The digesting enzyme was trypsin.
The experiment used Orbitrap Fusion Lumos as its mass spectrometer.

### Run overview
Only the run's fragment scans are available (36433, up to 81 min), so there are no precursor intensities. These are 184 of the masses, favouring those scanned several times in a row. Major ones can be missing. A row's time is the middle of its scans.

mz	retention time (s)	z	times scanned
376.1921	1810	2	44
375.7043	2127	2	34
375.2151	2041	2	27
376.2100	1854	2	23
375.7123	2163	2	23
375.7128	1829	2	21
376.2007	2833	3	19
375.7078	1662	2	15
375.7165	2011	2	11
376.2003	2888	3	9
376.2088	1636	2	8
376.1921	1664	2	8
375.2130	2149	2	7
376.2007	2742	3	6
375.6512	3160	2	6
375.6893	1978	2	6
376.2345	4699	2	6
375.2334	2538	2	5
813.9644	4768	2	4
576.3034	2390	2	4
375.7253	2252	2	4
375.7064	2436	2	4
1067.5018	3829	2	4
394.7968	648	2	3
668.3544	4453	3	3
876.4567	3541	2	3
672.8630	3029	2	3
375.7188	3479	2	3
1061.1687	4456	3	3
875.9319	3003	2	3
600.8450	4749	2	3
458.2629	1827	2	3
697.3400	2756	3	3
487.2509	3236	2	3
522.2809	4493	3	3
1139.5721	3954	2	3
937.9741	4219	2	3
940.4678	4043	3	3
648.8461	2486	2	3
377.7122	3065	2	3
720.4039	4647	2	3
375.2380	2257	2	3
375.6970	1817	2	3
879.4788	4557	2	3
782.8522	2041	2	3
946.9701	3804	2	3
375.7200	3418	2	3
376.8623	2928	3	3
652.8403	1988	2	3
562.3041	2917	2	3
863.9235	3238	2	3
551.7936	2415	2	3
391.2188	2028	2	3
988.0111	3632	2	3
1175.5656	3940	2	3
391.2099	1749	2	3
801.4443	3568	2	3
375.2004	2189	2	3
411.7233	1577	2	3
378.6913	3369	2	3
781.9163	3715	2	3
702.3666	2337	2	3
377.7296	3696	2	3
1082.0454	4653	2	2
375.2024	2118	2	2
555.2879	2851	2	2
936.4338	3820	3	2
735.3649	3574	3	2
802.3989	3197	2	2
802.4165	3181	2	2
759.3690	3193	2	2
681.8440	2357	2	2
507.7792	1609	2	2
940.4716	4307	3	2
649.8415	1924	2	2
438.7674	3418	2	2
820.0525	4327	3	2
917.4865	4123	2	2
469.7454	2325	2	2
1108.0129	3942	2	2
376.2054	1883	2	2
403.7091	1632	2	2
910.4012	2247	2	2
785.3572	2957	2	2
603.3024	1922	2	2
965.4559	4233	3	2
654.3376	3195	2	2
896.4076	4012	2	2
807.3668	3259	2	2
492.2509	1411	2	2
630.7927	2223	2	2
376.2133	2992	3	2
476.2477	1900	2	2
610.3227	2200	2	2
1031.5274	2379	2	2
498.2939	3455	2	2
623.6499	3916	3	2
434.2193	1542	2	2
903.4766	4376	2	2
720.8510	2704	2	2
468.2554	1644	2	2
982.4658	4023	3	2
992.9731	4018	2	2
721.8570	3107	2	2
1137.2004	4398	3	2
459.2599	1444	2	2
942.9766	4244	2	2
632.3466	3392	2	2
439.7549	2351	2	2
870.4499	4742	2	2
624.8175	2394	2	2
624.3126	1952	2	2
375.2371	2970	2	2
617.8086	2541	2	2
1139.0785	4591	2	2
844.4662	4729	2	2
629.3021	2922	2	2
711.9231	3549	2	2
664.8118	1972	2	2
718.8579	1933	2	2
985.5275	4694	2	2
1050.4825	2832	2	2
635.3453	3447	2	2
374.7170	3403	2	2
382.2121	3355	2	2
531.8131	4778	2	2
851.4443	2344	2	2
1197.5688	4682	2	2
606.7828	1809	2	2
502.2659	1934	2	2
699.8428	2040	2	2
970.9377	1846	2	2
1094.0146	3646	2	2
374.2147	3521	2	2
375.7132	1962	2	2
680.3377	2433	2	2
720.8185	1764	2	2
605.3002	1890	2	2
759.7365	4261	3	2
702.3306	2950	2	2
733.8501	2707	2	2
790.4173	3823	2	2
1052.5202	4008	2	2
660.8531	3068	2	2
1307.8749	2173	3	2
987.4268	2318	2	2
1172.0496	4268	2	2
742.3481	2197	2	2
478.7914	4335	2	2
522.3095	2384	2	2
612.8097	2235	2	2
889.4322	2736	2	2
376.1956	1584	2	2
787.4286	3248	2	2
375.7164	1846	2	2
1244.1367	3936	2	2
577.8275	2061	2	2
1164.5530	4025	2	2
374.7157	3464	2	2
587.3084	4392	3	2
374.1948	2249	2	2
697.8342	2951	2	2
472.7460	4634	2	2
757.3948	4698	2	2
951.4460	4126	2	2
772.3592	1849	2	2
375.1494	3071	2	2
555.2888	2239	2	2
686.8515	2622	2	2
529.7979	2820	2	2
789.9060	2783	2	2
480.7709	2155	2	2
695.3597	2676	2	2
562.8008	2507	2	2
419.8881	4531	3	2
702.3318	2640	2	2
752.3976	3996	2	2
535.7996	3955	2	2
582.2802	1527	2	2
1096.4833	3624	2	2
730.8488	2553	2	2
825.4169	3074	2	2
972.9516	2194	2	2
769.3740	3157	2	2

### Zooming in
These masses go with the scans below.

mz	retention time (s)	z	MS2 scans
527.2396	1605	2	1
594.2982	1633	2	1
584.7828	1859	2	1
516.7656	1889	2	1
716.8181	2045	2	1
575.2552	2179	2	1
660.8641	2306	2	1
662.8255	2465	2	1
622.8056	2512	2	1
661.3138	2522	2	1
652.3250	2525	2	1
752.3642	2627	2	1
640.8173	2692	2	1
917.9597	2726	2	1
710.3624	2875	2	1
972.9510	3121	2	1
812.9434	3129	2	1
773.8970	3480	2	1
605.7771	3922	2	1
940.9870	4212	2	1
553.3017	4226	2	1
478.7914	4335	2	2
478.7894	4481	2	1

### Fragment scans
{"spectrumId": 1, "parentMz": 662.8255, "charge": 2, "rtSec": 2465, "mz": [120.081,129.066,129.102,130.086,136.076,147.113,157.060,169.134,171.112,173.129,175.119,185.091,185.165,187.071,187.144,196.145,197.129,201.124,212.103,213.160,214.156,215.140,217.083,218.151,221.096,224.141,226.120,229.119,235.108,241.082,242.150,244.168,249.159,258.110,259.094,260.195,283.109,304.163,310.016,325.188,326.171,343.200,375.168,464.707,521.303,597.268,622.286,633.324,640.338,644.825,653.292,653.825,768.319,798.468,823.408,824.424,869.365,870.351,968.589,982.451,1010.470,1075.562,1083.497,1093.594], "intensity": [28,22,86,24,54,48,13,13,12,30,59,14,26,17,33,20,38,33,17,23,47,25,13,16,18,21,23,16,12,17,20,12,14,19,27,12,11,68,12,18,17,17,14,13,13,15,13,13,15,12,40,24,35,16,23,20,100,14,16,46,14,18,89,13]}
Peptide candidates: unknown

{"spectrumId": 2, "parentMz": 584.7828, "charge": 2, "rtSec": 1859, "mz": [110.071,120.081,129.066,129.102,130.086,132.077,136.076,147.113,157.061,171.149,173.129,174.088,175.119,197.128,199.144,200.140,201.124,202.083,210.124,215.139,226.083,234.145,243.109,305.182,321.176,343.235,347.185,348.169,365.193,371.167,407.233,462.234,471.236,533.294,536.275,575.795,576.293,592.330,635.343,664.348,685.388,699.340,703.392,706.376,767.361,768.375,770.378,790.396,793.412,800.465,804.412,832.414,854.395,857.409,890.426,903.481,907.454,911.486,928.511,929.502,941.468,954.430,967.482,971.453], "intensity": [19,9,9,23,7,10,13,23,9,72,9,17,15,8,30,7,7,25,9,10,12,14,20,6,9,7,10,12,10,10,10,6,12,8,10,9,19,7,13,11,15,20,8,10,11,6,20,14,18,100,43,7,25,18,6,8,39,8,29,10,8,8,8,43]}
Peptide candidates:
1) NSLSSM(+15.99)LDASK (confidence 0.90)
Annotation:
y8: 854.395
b2: 202.083
y1: 147.113
y1-H2O: 129.102
a2: 174.088
y8-CH4SO: 790.396
y2: 234.145
y7: 767.361
y9-CH4SO: 903.481
y5: 533.294
y9: 967.482
y1-NH3: 130.086
y3: 305.182

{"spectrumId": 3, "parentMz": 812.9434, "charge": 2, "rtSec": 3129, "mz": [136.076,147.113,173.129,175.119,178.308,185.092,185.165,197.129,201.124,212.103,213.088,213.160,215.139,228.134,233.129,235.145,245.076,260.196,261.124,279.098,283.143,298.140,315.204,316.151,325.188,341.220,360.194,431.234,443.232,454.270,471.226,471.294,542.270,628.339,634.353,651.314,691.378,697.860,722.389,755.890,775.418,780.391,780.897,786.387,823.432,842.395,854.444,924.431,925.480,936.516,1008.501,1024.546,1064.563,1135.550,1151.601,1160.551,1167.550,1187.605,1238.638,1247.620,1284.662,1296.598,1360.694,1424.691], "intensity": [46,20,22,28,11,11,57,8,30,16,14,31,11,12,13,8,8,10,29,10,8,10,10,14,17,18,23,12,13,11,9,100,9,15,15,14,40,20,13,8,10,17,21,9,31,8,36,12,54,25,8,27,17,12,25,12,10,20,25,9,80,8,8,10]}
Peptide candidates:
1) IVQPYVAYGYPNLK (confidence 0.99)
Annotation:
y4: 471.294
y11: 1284.662
a2: 185.165
y8: 925.480
imm Y: 136.076
y6: 691.378
y7: 854.444
b2: 213.160
internal PY: 261.124
y9: 1024.546
internal PYV: 360.194
y10: 1187.605
y1: 147.113
b3: 341.220
internal VQP: 325.188
internal PN: 212.103
y5: 634.353
internal PYVAYG: 651.314
internal PY-CO: 233.129
internal VQ: 228.134
y4-NH3: 454.270
y2: 260.196

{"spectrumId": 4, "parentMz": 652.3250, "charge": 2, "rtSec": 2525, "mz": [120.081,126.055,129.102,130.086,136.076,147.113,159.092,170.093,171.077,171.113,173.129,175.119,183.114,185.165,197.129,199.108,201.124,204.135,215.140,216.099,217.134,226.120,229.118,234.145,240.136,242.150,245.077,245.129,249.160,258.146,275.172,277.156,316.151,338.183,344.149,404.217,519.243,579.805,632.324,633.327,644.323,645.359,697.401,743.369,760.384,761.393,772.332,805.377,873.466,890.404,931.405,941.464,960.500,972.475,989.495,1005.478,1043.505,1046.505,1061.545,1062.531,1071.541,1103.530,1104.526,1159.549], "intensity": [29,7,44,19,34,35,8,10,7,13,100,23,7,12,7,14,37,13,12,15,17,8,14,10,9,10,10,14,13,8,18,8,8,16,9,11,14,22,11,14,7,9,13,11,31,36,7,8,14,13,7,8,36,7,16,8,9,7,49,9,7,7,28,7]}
Peptide candidates:
1) SLDDLQLDGE(+14.02)GK (confidence 0.85)
2) another sequence or form (confidence 0.15)
Annotation:
a2: 173.129
y1-H2O: 129.102
b2: 201.124
y1: 147.113
y7: 760.384
y1-NH3: 130.086
y5: 519.243
y8: 873.466
y2: 204.135
y6: 632.324
y7-NH3: 743.369
y4: 404.217
internal LDD: 344.149
b3: 316.151
y10: 1103.530
b2-H2O: 183.114

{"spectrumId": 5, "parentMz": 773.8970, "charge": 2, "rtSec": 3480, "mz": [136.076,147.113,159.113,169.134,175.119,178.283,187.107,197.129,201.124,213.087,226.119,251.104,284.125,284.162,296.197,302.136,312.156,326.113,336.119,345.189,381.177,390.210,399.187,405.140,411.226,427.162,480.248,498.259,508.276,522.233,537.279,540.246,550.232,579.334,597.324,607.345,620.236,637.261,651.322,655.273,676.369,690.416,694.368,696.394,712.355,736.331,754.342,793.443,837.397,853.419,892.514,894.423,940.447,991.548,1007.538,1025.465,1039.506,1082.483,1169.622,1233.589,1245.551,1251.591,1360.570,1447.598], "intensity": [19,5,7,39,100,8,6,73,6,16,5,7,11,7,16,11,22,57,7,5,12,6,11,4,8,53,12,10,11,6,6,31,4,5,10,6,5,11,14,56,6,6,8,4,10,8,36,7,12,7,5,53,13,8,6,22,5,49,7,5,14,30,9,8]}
Peptide candidates:
1) VPVPDVSVVDLTC(+47.98)R (confidence 0.90)
Annotation:
y1: 175.119
b2: 197.129
y2: 326.113
y5: 655.273
y3: 427.162
a2: 169.134
y6: 754.342
y4: 540.246
y11: 1251.591
internal VPD: 312.156
internal PD: 213.087
b3: 296.197
y8: 940.447
b5: 508.276
internal DVS-H2O: 284.125
internal DVS: 302.136
y5-H2O: 637.261
internal PDVS: 399.187
internal PDVSV: 498.259
internal PDVSVV: 597.324
internal VPDV: 411.226
y6-H2O: 736.331
b8: 793.443
internal VS-CO: 159.113
internal VS: 187.107
b10: 1007.538
b6: 607.345
b7-H2O: 676.369
y4-H2O: 522.233
y9: 1039.506
y11-H2O: 1233.589
b9: 892.514

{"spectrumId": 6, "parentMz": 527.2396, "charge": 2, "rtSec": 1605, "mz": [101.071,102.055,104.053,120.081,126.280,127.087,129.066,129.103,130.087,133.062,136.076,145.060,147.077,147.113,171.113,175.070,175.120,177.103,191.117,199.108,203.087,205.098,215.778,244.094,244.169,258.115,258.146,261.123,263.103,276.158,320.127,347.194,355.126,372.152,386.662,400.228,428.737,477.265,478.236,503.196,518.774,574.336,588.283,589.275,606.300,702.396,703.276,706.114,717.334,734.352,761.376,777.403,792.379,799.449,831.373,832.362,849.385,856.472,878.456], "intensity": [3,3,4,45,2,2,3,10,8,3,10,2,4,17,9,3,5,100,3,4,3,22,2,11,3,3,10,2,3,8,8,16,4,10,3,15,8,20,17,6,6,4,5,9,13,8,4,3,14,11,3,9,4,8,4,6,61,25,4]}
Peptide candidates:
1) GFDQQMAEK (confidence 0.99)
Annotation:
a2: 177.103
y7: 849.385
imm F: 120.081
b2: 205.098
y4: 478.236
y1: 147.113
y3: 347.194
y6-NH3: 717.334
y5: 606.300
y6: 734.352
internal DQ: 244.094
internal DQQ: 372.152
y2-H2O: 258.146
y1-H2O: 129.103
y5-NH3: 589.275
b3: 320.127
y1-NH3: 130.087
y2: 276.158
internal DQQM: 503.196
y7-NH3: 832.362
y5-H2O: 588.283
imm M: 104.053
y7-H2O: 831.373
internal MA: 203.087
internal FD: 263.103
imm Q: 101.071
imm E: 102.055

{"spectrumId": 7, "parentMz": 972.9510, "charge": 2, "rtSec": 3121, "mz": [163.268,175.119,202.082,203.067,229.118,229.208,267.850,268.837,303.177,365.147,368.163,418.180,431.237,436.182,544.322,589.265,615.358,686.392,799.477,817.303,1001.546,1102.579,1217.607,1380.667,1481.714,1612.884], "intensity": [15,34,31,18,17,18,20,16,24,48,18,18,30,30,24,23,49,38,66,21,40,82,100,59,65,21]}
Peptide candidates:
1) SDGGFTYDTSDLAALQQR (confidence 0.99)
Annotation:
y11: 1217.607
y10: 1102.579
y7: 799.477
y13: 1481.714
y12: 1380.667
y5: 615.358
y9: 1001.546
y6: 686.392
y1: 175.119
y3: 431.237
y4: 544.322
y2: 303.177
b2: 203.067
internal DL: 229.118

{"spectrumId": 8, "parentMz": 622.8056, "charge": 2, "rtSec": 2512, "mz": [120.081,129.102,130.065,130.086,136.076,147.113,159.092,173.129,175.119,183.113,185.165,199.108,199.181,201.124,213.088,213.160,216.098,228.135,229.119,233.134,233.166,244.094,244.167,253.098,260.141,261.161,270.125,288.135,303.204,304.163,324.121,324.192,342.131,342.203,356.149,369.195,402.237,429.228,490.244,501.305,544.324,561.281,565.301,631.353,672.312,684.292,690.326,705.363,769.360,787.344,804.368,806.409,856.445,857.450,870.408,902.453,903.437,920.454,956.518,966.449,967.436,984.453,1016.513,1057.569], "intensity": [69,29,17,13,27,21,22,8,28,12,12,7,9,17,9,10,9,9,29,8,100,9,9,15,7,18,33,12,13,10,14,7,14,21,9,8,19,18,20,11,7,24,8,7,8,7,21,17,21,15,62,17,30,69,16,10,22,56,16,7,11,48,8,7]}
Peptide candidates:
1) FINTGM(+15.99)FDGVK (confidence 0.99)
Annotation:
a2: 233.166
imm F: 120.081
y9-CH4SO: 920.454
y9: 984.453
y1-H2O: 129.102
y1: 147.113
y7: 769.360
b2: 261.161
y7-CH4SO: 705.363
y8-CH4SO: 806.409
y8: 870.408
y3: 303.204
y1-NH3: 130.086
y5: 565.301
y9-H2O: 966.449

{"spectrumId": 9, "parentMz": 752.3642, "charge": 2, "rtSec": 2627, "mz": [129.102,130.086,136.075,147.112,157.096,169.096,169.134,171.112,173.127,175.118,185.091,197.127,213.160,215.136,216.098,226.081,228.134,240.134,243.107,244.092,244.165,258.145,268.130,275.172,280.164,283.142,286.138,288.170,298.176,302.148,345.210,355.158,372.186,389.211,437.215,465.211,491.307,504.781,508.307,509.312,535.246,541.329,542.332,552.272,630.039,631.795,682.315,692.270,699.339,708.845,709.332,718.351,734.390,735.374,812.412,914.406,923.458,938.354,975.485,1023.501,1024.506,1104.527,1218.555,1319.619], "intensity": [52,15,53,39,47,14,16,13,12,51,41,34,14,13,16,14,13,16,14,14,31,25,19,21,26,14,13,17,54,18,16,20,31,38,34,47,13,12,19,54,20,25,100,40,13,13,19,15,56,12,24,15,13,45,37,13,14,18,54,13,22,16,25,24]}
Peptide candidates: not identified

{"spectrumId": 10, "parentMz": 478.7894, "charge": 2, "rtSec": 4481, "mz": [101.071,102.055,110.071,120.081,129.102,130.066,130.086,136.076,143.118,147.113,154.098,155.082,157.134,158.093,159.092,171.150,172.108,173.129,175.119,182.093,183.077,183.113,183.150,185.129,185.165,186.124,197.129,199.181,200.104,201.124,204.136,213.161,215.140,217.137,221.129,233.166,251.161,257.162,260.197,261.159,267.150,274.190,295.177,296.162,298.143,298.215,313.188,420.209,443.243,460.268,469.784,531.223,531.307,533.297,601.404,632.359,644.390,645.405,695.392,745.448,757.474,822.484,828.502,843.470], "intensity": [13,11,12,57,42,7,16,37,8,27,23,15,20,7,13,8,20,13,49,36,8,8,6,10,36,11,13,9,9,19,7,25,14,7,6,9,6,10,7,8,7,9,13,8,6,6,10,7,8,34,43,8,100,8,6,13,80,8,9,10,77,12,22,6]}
Peptide candidates:
1) QALLAWVR (confidence 0.99)
Annotation:
y4: 531.307
y5: 644.390
y6: 757.474
y1: 175.119
p-H2O++: 469.784
b2-H2O: 182.093
y3: 460.268
internal AL-CO: 157.134
a2: 172.108
imm W: 159.092
b3-H2O: 295.177
a1: 101.071
y2-NH3: 257.162
b3: 313.188
internal AL: 185.129
b2: 200.104
y2: 274.190
y3-NH3: 443.243
b3-NH3: 296.162
b2-NH3: 183.077
y1-NH3: 158.093
internal ALL: 298.215

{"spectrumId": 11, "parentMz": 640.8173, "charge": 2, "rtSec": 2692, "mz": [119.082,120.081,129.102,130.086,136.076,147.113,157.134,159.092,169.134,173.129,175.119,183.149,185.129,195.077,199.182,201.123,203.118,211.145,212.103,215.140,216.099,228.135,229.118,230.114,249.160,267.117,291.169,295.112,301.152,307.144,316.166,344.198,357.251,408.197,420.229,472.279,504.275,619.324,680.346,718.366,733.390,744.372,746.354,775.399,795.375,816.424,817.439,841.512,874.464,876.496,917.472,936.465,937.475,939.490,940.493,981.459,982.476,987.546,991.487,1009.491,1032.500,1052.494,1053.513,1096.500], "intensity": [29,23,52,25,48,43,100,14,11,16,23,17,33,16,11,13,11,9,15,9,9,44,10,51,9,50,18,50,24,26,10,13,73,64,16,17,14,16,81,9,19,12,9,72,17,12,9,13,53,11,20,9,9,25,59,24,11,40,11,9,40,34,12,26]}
Peptide candidates:
1) ALDTM(+15.99)NFDPIK (confidence 0.99)
Annotation:
a2: 157.134
y3: 357.251
y1-H2O: 129.102
y1: 147.113
y9-CH4SO: 1032.500
b2: 185.129
y9: 1096.500
y1-NH3: 130.086
imm F: 120.081
y8-CH4SO: 917.472
y6: 733.390
y4: 472.279
y7-CH4SO: 816.424

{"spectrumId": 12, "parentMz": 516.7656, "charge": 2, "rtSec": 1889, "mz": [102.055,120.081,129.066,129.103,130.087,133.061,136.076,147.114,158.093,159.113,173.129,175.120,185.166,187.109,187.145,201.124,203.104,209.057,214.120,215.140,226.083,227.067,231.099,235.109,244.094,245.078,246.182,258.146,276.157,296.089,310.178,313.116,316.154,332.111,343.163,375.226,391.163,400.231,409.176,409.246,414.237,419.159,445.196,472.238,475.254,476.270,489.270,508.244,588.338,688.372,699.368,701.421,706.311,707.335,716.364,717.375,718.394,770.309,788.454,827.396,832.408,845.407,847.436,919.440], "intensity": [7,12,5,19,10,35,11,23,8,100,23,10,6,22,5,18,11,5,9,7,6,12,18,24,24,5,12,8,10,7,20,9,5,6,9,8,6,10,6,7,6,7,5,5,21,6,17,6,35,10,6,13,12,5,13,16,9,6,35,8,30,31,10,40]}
Peptide candidates:
1) LSDEIGGDVK (confidence 0.99)
Annotation:
y9: 919.440
y6: 588.338
y8: 832.408
a2: 173.129
y1: 147.114
y5: 475.254
y1-H2O: 129.103
b2: 201.124
y7: 717.375
y2: 246.182
y1-NH3: 130.087
internal IGGD: 343.163
imm E: 102.055
internal SDE: 332.111
y7-H2O: 699.368
b4: 445.196
b3: 316.154

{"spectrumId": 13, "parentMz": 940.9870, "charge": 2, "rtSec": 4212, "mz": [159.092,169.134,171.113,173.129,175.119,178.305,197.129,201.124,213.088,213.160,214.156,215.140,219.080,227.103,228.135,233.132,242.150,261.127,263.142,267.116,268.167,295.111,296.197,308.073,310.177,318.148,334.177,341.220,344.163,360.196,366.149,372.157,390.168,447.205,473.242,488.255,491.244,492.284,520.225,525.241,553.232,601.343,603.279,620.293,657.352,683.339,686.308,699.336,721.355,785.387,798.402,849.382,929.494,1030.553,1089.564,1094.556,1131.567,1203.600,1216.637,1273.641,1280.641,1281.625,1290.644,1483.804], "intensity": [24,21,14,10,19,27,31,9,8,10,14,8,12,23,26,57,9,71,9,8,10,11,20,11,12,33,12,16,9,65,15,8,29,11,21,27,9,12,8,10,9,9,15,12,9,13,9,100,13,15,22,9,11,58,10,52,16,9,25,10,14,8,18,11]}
Peptide candidates:
1) M(+15.99)LVQLWPYINDM(+15.99)VVK (confidence 0.99)
Annotation:
b2: 261.127
b3: 360.196
y9-CH4SO: 1030.553
a2: 233.132
y9: 1094.556
b2-CH4SO: 197.129
b4: 488.255
y10-CH4SO: 1216.637
imm W: 159.092
b3-CH4SO: 296.197
internal LVQ: 341.220
internal PYIND: 603.279
y10: 1280.641
y6: 721.355
y4: 492.284
internal WPY: 447.205
b5: 601.343

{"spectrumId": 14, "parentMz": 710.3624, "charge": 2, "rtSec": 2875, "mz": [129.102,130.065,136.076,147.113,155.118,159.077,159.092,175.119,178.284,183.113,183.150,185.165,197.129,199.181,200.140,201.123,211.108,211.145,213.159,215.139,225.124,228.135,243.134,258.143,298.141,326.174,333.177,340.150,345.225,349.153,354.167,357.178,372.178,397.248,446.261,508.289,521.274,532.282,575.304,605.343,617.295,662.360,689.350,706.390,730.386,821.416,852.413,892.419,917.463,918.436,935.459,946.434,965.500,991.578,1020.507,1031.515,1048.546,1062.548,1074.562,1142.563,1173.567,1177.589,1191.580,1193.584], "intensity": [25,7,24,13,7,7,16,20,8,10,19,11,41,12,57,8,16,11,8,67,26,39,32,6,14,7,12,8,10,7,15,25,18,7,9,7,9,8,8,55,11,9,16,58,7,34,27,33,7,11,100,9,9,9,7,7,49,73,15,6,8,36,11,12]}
Peptide candidates:
1) ELEINDTPYGLR (confidence 0.99)
Annotation:
y8: 935.459
a2: 215.139
y6: 706.390
internal IN-CO: 200.140
y5: 605.343
y9: 1048.546
internal IN: 228.135
y10: 1177.589
y7: 821.416
b2: 243.134
b2-H2O: 225.124
internal EIN: 357.178
imm Y: 136.076
y1: 175.119
b3: 372.178
b3-H2O: 354.167
y8-NH3: 918.436
y3: 345.225
y9-NH3: 1031.515
y4: 508.289

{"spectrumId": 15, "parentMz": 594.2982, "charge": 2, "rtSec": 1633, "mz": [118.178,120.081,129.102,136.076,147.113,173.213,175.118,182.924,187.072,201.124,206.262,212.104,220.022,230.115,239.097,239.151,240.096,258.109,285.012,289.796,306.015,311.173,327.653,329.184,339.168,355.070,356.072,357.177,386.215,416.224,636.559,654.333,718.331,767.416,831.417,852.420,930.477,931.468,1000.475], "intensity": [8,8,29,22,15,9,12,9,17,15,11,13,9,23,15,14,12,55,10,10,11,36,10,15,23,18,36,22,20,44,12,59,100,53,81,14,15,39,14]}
Peptide candidates:
1) EGAVLGQM(+15.99)GPGR (confidence 0.99)
Annotation:
y7: 718.331
y8: 831.417
y7-CH4SO: 654.333
b3: 258.109
y8-CH4SO: 767.416
b4-H2O: 339.168
a3: 230.115
b4: 357.177
y4: 386.215
b2: 187.072
a4: 329.184
y9: 930.477
internal GPG: 212.104
y1: 175.118
b3-H2O: 240.096

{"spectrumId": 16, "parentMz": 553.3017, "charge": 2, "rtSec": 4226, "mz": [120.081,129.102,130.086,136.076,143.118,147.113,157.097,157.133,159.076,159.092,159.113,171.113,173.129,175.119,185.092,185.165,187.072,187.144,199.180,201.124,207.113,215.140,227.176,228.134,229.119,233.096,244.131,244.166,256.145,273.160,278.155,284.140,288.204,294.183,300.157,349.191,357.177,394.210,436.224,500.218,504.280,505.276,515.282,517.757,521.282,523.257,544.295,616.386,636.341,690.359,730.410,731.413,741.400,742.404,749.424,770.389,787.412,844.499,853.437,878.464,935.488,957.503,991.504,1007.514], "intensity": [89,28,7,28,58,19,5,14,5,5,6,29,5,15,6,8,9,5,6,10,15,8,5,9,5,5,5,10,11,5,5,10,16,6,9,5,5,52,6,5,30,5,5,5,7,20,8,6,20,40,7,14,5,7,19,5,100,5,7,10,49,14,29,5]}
Peptide candidates: unassigned

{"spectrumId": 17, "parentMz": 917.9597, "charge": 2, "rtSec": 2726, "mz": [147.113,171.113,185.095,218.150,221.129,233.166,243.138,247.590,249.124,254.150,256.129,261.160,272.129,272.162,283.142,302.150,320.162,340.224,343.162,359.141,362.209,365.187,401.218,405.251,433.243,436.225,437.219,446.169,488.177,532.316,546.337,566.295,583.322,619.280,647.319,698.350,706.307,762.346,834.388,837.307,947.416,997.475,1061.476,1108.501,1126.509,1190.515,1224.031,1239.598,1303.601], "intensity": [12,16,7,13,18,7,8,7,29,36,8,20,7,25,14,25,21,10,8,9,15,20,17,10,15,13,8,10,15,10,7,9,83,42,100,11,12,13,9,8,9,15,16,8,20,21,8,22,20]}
Peptide candidates:
1) VATFLLENNAN(+0.98)PNAM(+15.99)AK (confidence 0.95)
Annotation:
y6: 647.319
y6-CH4SO: 583.322
b3-H2O: 254.150
internal ATF-H2O: 302.150
b3: 272.162
y12-CH4SO: 1239.598
y11: 1190.515
internal ATF: 320.162
y3: 365.187
y11-CH4SO: 1126.509
y12: 1303.601
b4-H2O: 401.218
b2: 171.113
y10: 1061.476
internal TFL: 362.209
y10-CH4SO: 997.475
internal ATFL: 433.243
internal PNA: 283.142
y4: 436.225
y2: 218.150
y7: 762.346
y1: 147.113
y7-CH4SO: 698.350
b5: 532.316

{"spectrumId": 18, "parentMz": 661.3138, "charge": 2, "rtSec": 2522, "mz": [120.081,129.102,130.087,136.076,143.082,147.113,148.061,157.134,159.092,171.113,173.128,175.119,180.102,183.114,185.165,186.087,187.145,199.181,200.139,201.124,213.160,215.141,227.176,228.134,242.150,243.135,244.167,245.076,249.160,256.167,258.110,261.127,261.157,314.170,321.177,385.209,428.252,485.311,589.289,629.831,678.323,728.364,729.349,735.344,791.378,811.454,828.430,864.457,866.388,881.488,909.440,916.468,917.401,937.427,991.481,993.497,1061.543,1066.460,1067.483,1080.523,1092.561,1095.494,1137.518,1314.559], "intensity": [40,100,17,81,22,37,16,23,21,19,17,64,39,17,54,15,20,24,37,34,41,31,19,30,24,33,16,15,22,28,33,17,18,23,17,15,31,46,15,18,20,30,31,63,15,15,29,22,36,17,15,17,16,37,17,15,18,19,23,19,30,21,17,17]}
Peptide candidates:
1) AALEAMGSCLNNK (confidence 0.99)
Annotation:
y1-H2O: 129.102
y7: 735.344
y1: 147.113
y9: 937.427
y8: 866.388
b3: 256.167
b2: 143.082
y6: 678.323
y10: 1066.460
y2: 261.157
y1-NH3: 130.087
b4: 385.209

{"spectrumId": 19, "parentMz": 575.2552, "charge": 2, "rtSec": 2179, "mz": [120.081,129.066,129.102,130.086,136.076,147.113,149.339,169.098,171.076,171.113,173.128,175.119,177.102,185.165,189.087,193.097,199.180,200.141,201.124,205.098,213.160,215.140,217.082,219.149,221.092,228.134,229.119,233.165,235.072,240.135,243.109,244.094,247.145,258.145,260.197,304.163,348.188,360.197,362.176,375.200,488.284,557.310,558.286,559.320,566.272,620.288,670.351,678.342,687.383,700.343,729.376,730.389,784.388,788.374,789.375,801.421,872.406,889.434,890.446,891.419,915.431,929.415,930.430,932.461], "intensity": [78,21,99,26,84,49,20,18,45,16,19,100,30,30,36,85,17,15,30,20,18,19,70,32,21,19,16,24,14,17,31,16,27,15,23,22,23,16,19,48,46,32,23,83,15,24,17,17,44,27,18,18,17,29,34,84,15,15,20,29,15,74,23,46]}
Peptide candidates:
1) GYGGDSYFQR (confidence 0.90)
Annotation:
y1: 175.119
a2: 193.097
imm Y: 136.076
imm F: 120.081
y8: 929.415
y5: 700.343
b2: 221.092

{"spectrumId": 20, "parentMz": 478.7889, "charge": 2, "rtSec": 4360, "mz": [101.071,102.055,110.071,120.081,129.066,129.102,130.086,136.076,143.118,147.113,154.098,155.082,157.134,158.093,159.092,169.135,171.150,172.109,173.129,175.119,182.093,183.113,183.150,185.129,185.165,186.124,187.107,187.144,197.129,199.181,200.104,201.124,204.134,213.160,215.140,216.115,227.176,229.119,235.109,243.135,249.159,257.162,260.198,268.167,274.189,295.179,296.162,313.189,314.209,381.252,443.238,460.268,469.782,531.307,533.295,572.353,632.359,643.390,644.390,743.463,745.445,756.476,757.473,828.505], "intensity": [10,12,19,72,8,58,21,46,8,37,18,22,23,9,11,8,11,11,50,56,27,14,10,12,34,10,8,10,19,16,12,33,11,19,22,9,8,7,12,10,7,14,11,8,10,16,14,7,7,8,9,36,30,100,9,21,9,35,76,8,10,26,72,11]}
Same precursor as scan 10, but 2 min earlier. Recurring here: that scan's b2, b3, y1, y2, y3, y4, y5 and y6.
Peptide candidates:
1) QALLAWVR (confidence 0.99)
Annotation:
y4: 531.307
y5: 644.390
y6: 757.473
y1: 175.119
y3: 460.268
p-H2O++: 469.782
b2-H2O: 182.093
b3-H2O: 295.179
y2-NH3: 257.162
b3-NH3: 296.162
b2: 200.104
y7: 828.505
imm W: 159.092
a2: 172.109
y2: 274.189
a1: 101.071
y1-NH3: 158.093
y3-NH3: 443.238
b3: 313.189

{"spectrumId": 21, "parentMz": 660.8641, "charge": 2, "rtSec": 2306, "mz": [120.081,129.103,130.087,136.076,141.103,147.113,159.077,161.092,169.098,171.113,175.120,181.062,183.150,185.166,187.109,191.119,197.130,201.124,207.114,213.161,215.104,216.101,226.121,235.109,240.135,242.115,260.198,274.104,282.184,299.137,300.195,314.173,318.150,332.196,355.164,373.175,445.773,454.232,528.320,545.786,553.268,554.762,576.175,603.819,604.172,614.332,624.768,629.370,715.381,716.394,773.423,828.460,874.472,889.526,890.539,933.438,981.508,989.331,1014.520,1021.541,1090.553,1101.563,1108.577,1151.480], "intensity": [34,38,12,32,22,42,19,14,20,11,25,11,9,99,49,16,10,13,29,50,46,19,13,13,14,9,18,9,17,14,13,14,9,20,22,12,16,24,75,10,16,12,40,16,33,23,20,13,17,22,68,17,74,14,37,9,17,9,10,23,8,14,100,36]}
Peptide candidates:
1) LVSFTGSTPVGQK (confidence 0.99)
Annotation:
y11: 1108.577
a2: 185.166
y5: 528.320
y9: 874.472
y8: 773.423
b2: 213.161
internal VS: 187.109
y1: 147.113
y1-H2O: 129.103
imm F: 120.081
internal SF-CO: 207.114
y10: 1021.541
y7: 716.394
internal VS-H2O: 169.098
y3: 332.196
internal TG: 159.077
b3-H2O: 282.184
y6: 629.370
internal SF: 235.109
b3: 300.195
y1-NH3: 130.087
y11-H2O++: 545.786
internal PV: 197.130

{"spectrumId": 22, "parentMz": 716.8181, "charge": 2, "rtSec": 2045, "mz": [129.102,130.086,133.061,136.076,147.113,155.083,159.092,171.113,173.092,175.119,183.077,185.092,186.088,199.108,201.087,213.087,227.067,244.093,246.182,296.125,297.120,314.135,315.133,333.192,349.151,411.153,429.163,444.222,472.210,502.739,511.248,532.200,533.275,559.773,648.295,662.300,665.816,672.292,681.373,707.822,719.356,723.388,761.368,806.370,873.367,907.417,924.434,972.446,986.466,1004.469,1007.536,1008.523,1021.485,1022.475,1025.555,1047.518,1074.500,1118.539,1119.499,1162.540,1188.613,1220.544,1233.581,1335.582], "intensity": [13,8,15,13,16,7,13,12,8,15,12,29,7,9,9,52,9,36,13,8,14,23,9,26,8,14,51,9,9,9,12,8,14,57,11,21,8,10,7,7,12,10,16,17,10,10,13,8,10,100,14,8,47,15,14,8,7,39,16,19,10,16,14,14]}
Peptide candidates:
1) PDTDPTSADAEWK (confidence 0.99)
Annotation:
y9: 1004.469
b2: 213.087
b4: 429.163
a2: 185.092
y2: 333.192
b3: 314.135
y7: 806.370
y1: 147.113
y11: 1220.544
y10: 1119.499
y4: 533.275
y12: 1335.582
b4-H2O: 411.153
imm W: 159.092
y1-H2O: 129.102
internal AE-H2O: 183.077
internal PT-CO: 171.113
y5: 648.295
y8: 907.417
y9-H2O: 986.466
y3-H2O: 444.222
internal AE: 201.087
internal PT: 199.108
y9++: 502.739
b3-H2O: 296.125
internal AE-CO: 173.092
y1-NH3: 130.086

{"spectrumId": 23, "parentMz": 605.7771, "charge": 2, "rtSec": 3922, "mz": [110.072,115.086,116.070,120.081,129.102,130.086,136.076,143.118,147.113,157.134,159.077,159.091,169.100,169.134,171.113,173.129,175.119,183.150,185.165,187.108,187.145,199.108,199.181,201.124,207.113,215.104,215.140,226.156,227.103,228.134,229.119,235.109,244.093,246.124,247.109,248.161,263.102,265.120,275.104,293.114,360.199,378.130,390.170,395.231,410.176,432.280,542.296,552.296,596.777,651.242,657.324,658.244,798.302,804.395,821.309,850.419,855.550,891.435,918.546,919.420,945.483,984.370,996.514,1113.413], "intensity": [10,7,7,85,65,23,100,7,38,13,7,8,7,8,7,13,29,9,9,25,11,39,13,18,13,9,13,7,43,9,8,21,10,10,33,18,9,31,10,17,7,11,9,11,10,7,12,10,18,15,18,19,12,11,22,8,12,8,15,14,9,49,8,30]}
Peptide candidates:
1) QYDFDFFTK (confidence 0.99)
Annotation:
imm Y: 136.076
imm F: 120.081
y1-H2O: 129.102
y1: 147.113
y1-NH3: 130.086
y2: 248.161
y5: 657.324
b5-H2O: 651.242
y7: 919.420
y4: 542.296
y6: 804.395
y3: 395.231
internal DFD: 378.130
b2-NH3: 275.104

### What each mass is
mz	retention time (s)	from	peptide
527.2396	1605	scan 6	GFDQQMAEK
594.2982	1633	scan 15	EGAVLGQM(+15.99)GPGR
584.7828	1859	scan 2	NSLSSM(+15.99)LDASK
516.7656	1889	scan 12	LSDEIGGDVK
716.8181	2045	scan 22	PDTDPTSADAEWK
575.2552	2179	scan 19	GYGGDSYFQR
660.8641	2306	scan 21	LVSFTGSTPVGQK
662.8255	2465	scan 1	unassigned
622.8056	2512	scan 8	FINTGM(+15.99)FDGVK
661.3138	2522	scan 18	AALEAMGSCLNNK
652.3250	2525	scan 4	SLDDLQLDGE(+14.02)GK
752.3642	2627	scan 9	unassigned
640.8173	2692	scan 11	ALDTM(+15.99)NFDPIK
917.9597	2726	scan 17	VATFLLENNAN(+0.98)PNAM(+15.99)AK
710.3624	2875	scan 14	ELEINDTPYGLR
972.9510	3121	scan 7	SDGGFTYDTSDLAALQQR
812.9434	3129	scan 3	IVQPYVAYGYPNLK
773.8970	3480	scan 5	VPVPDVSVVDLTC(+47.98)R
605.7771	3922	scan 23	QYDFDFFTK
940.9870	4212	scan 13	M(+15.99)LVQLWPYINDM(+15.99)VVK
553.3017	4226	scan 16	unassigned
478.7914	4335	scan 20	QALLAWVR
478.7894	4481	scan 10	QALLAWVR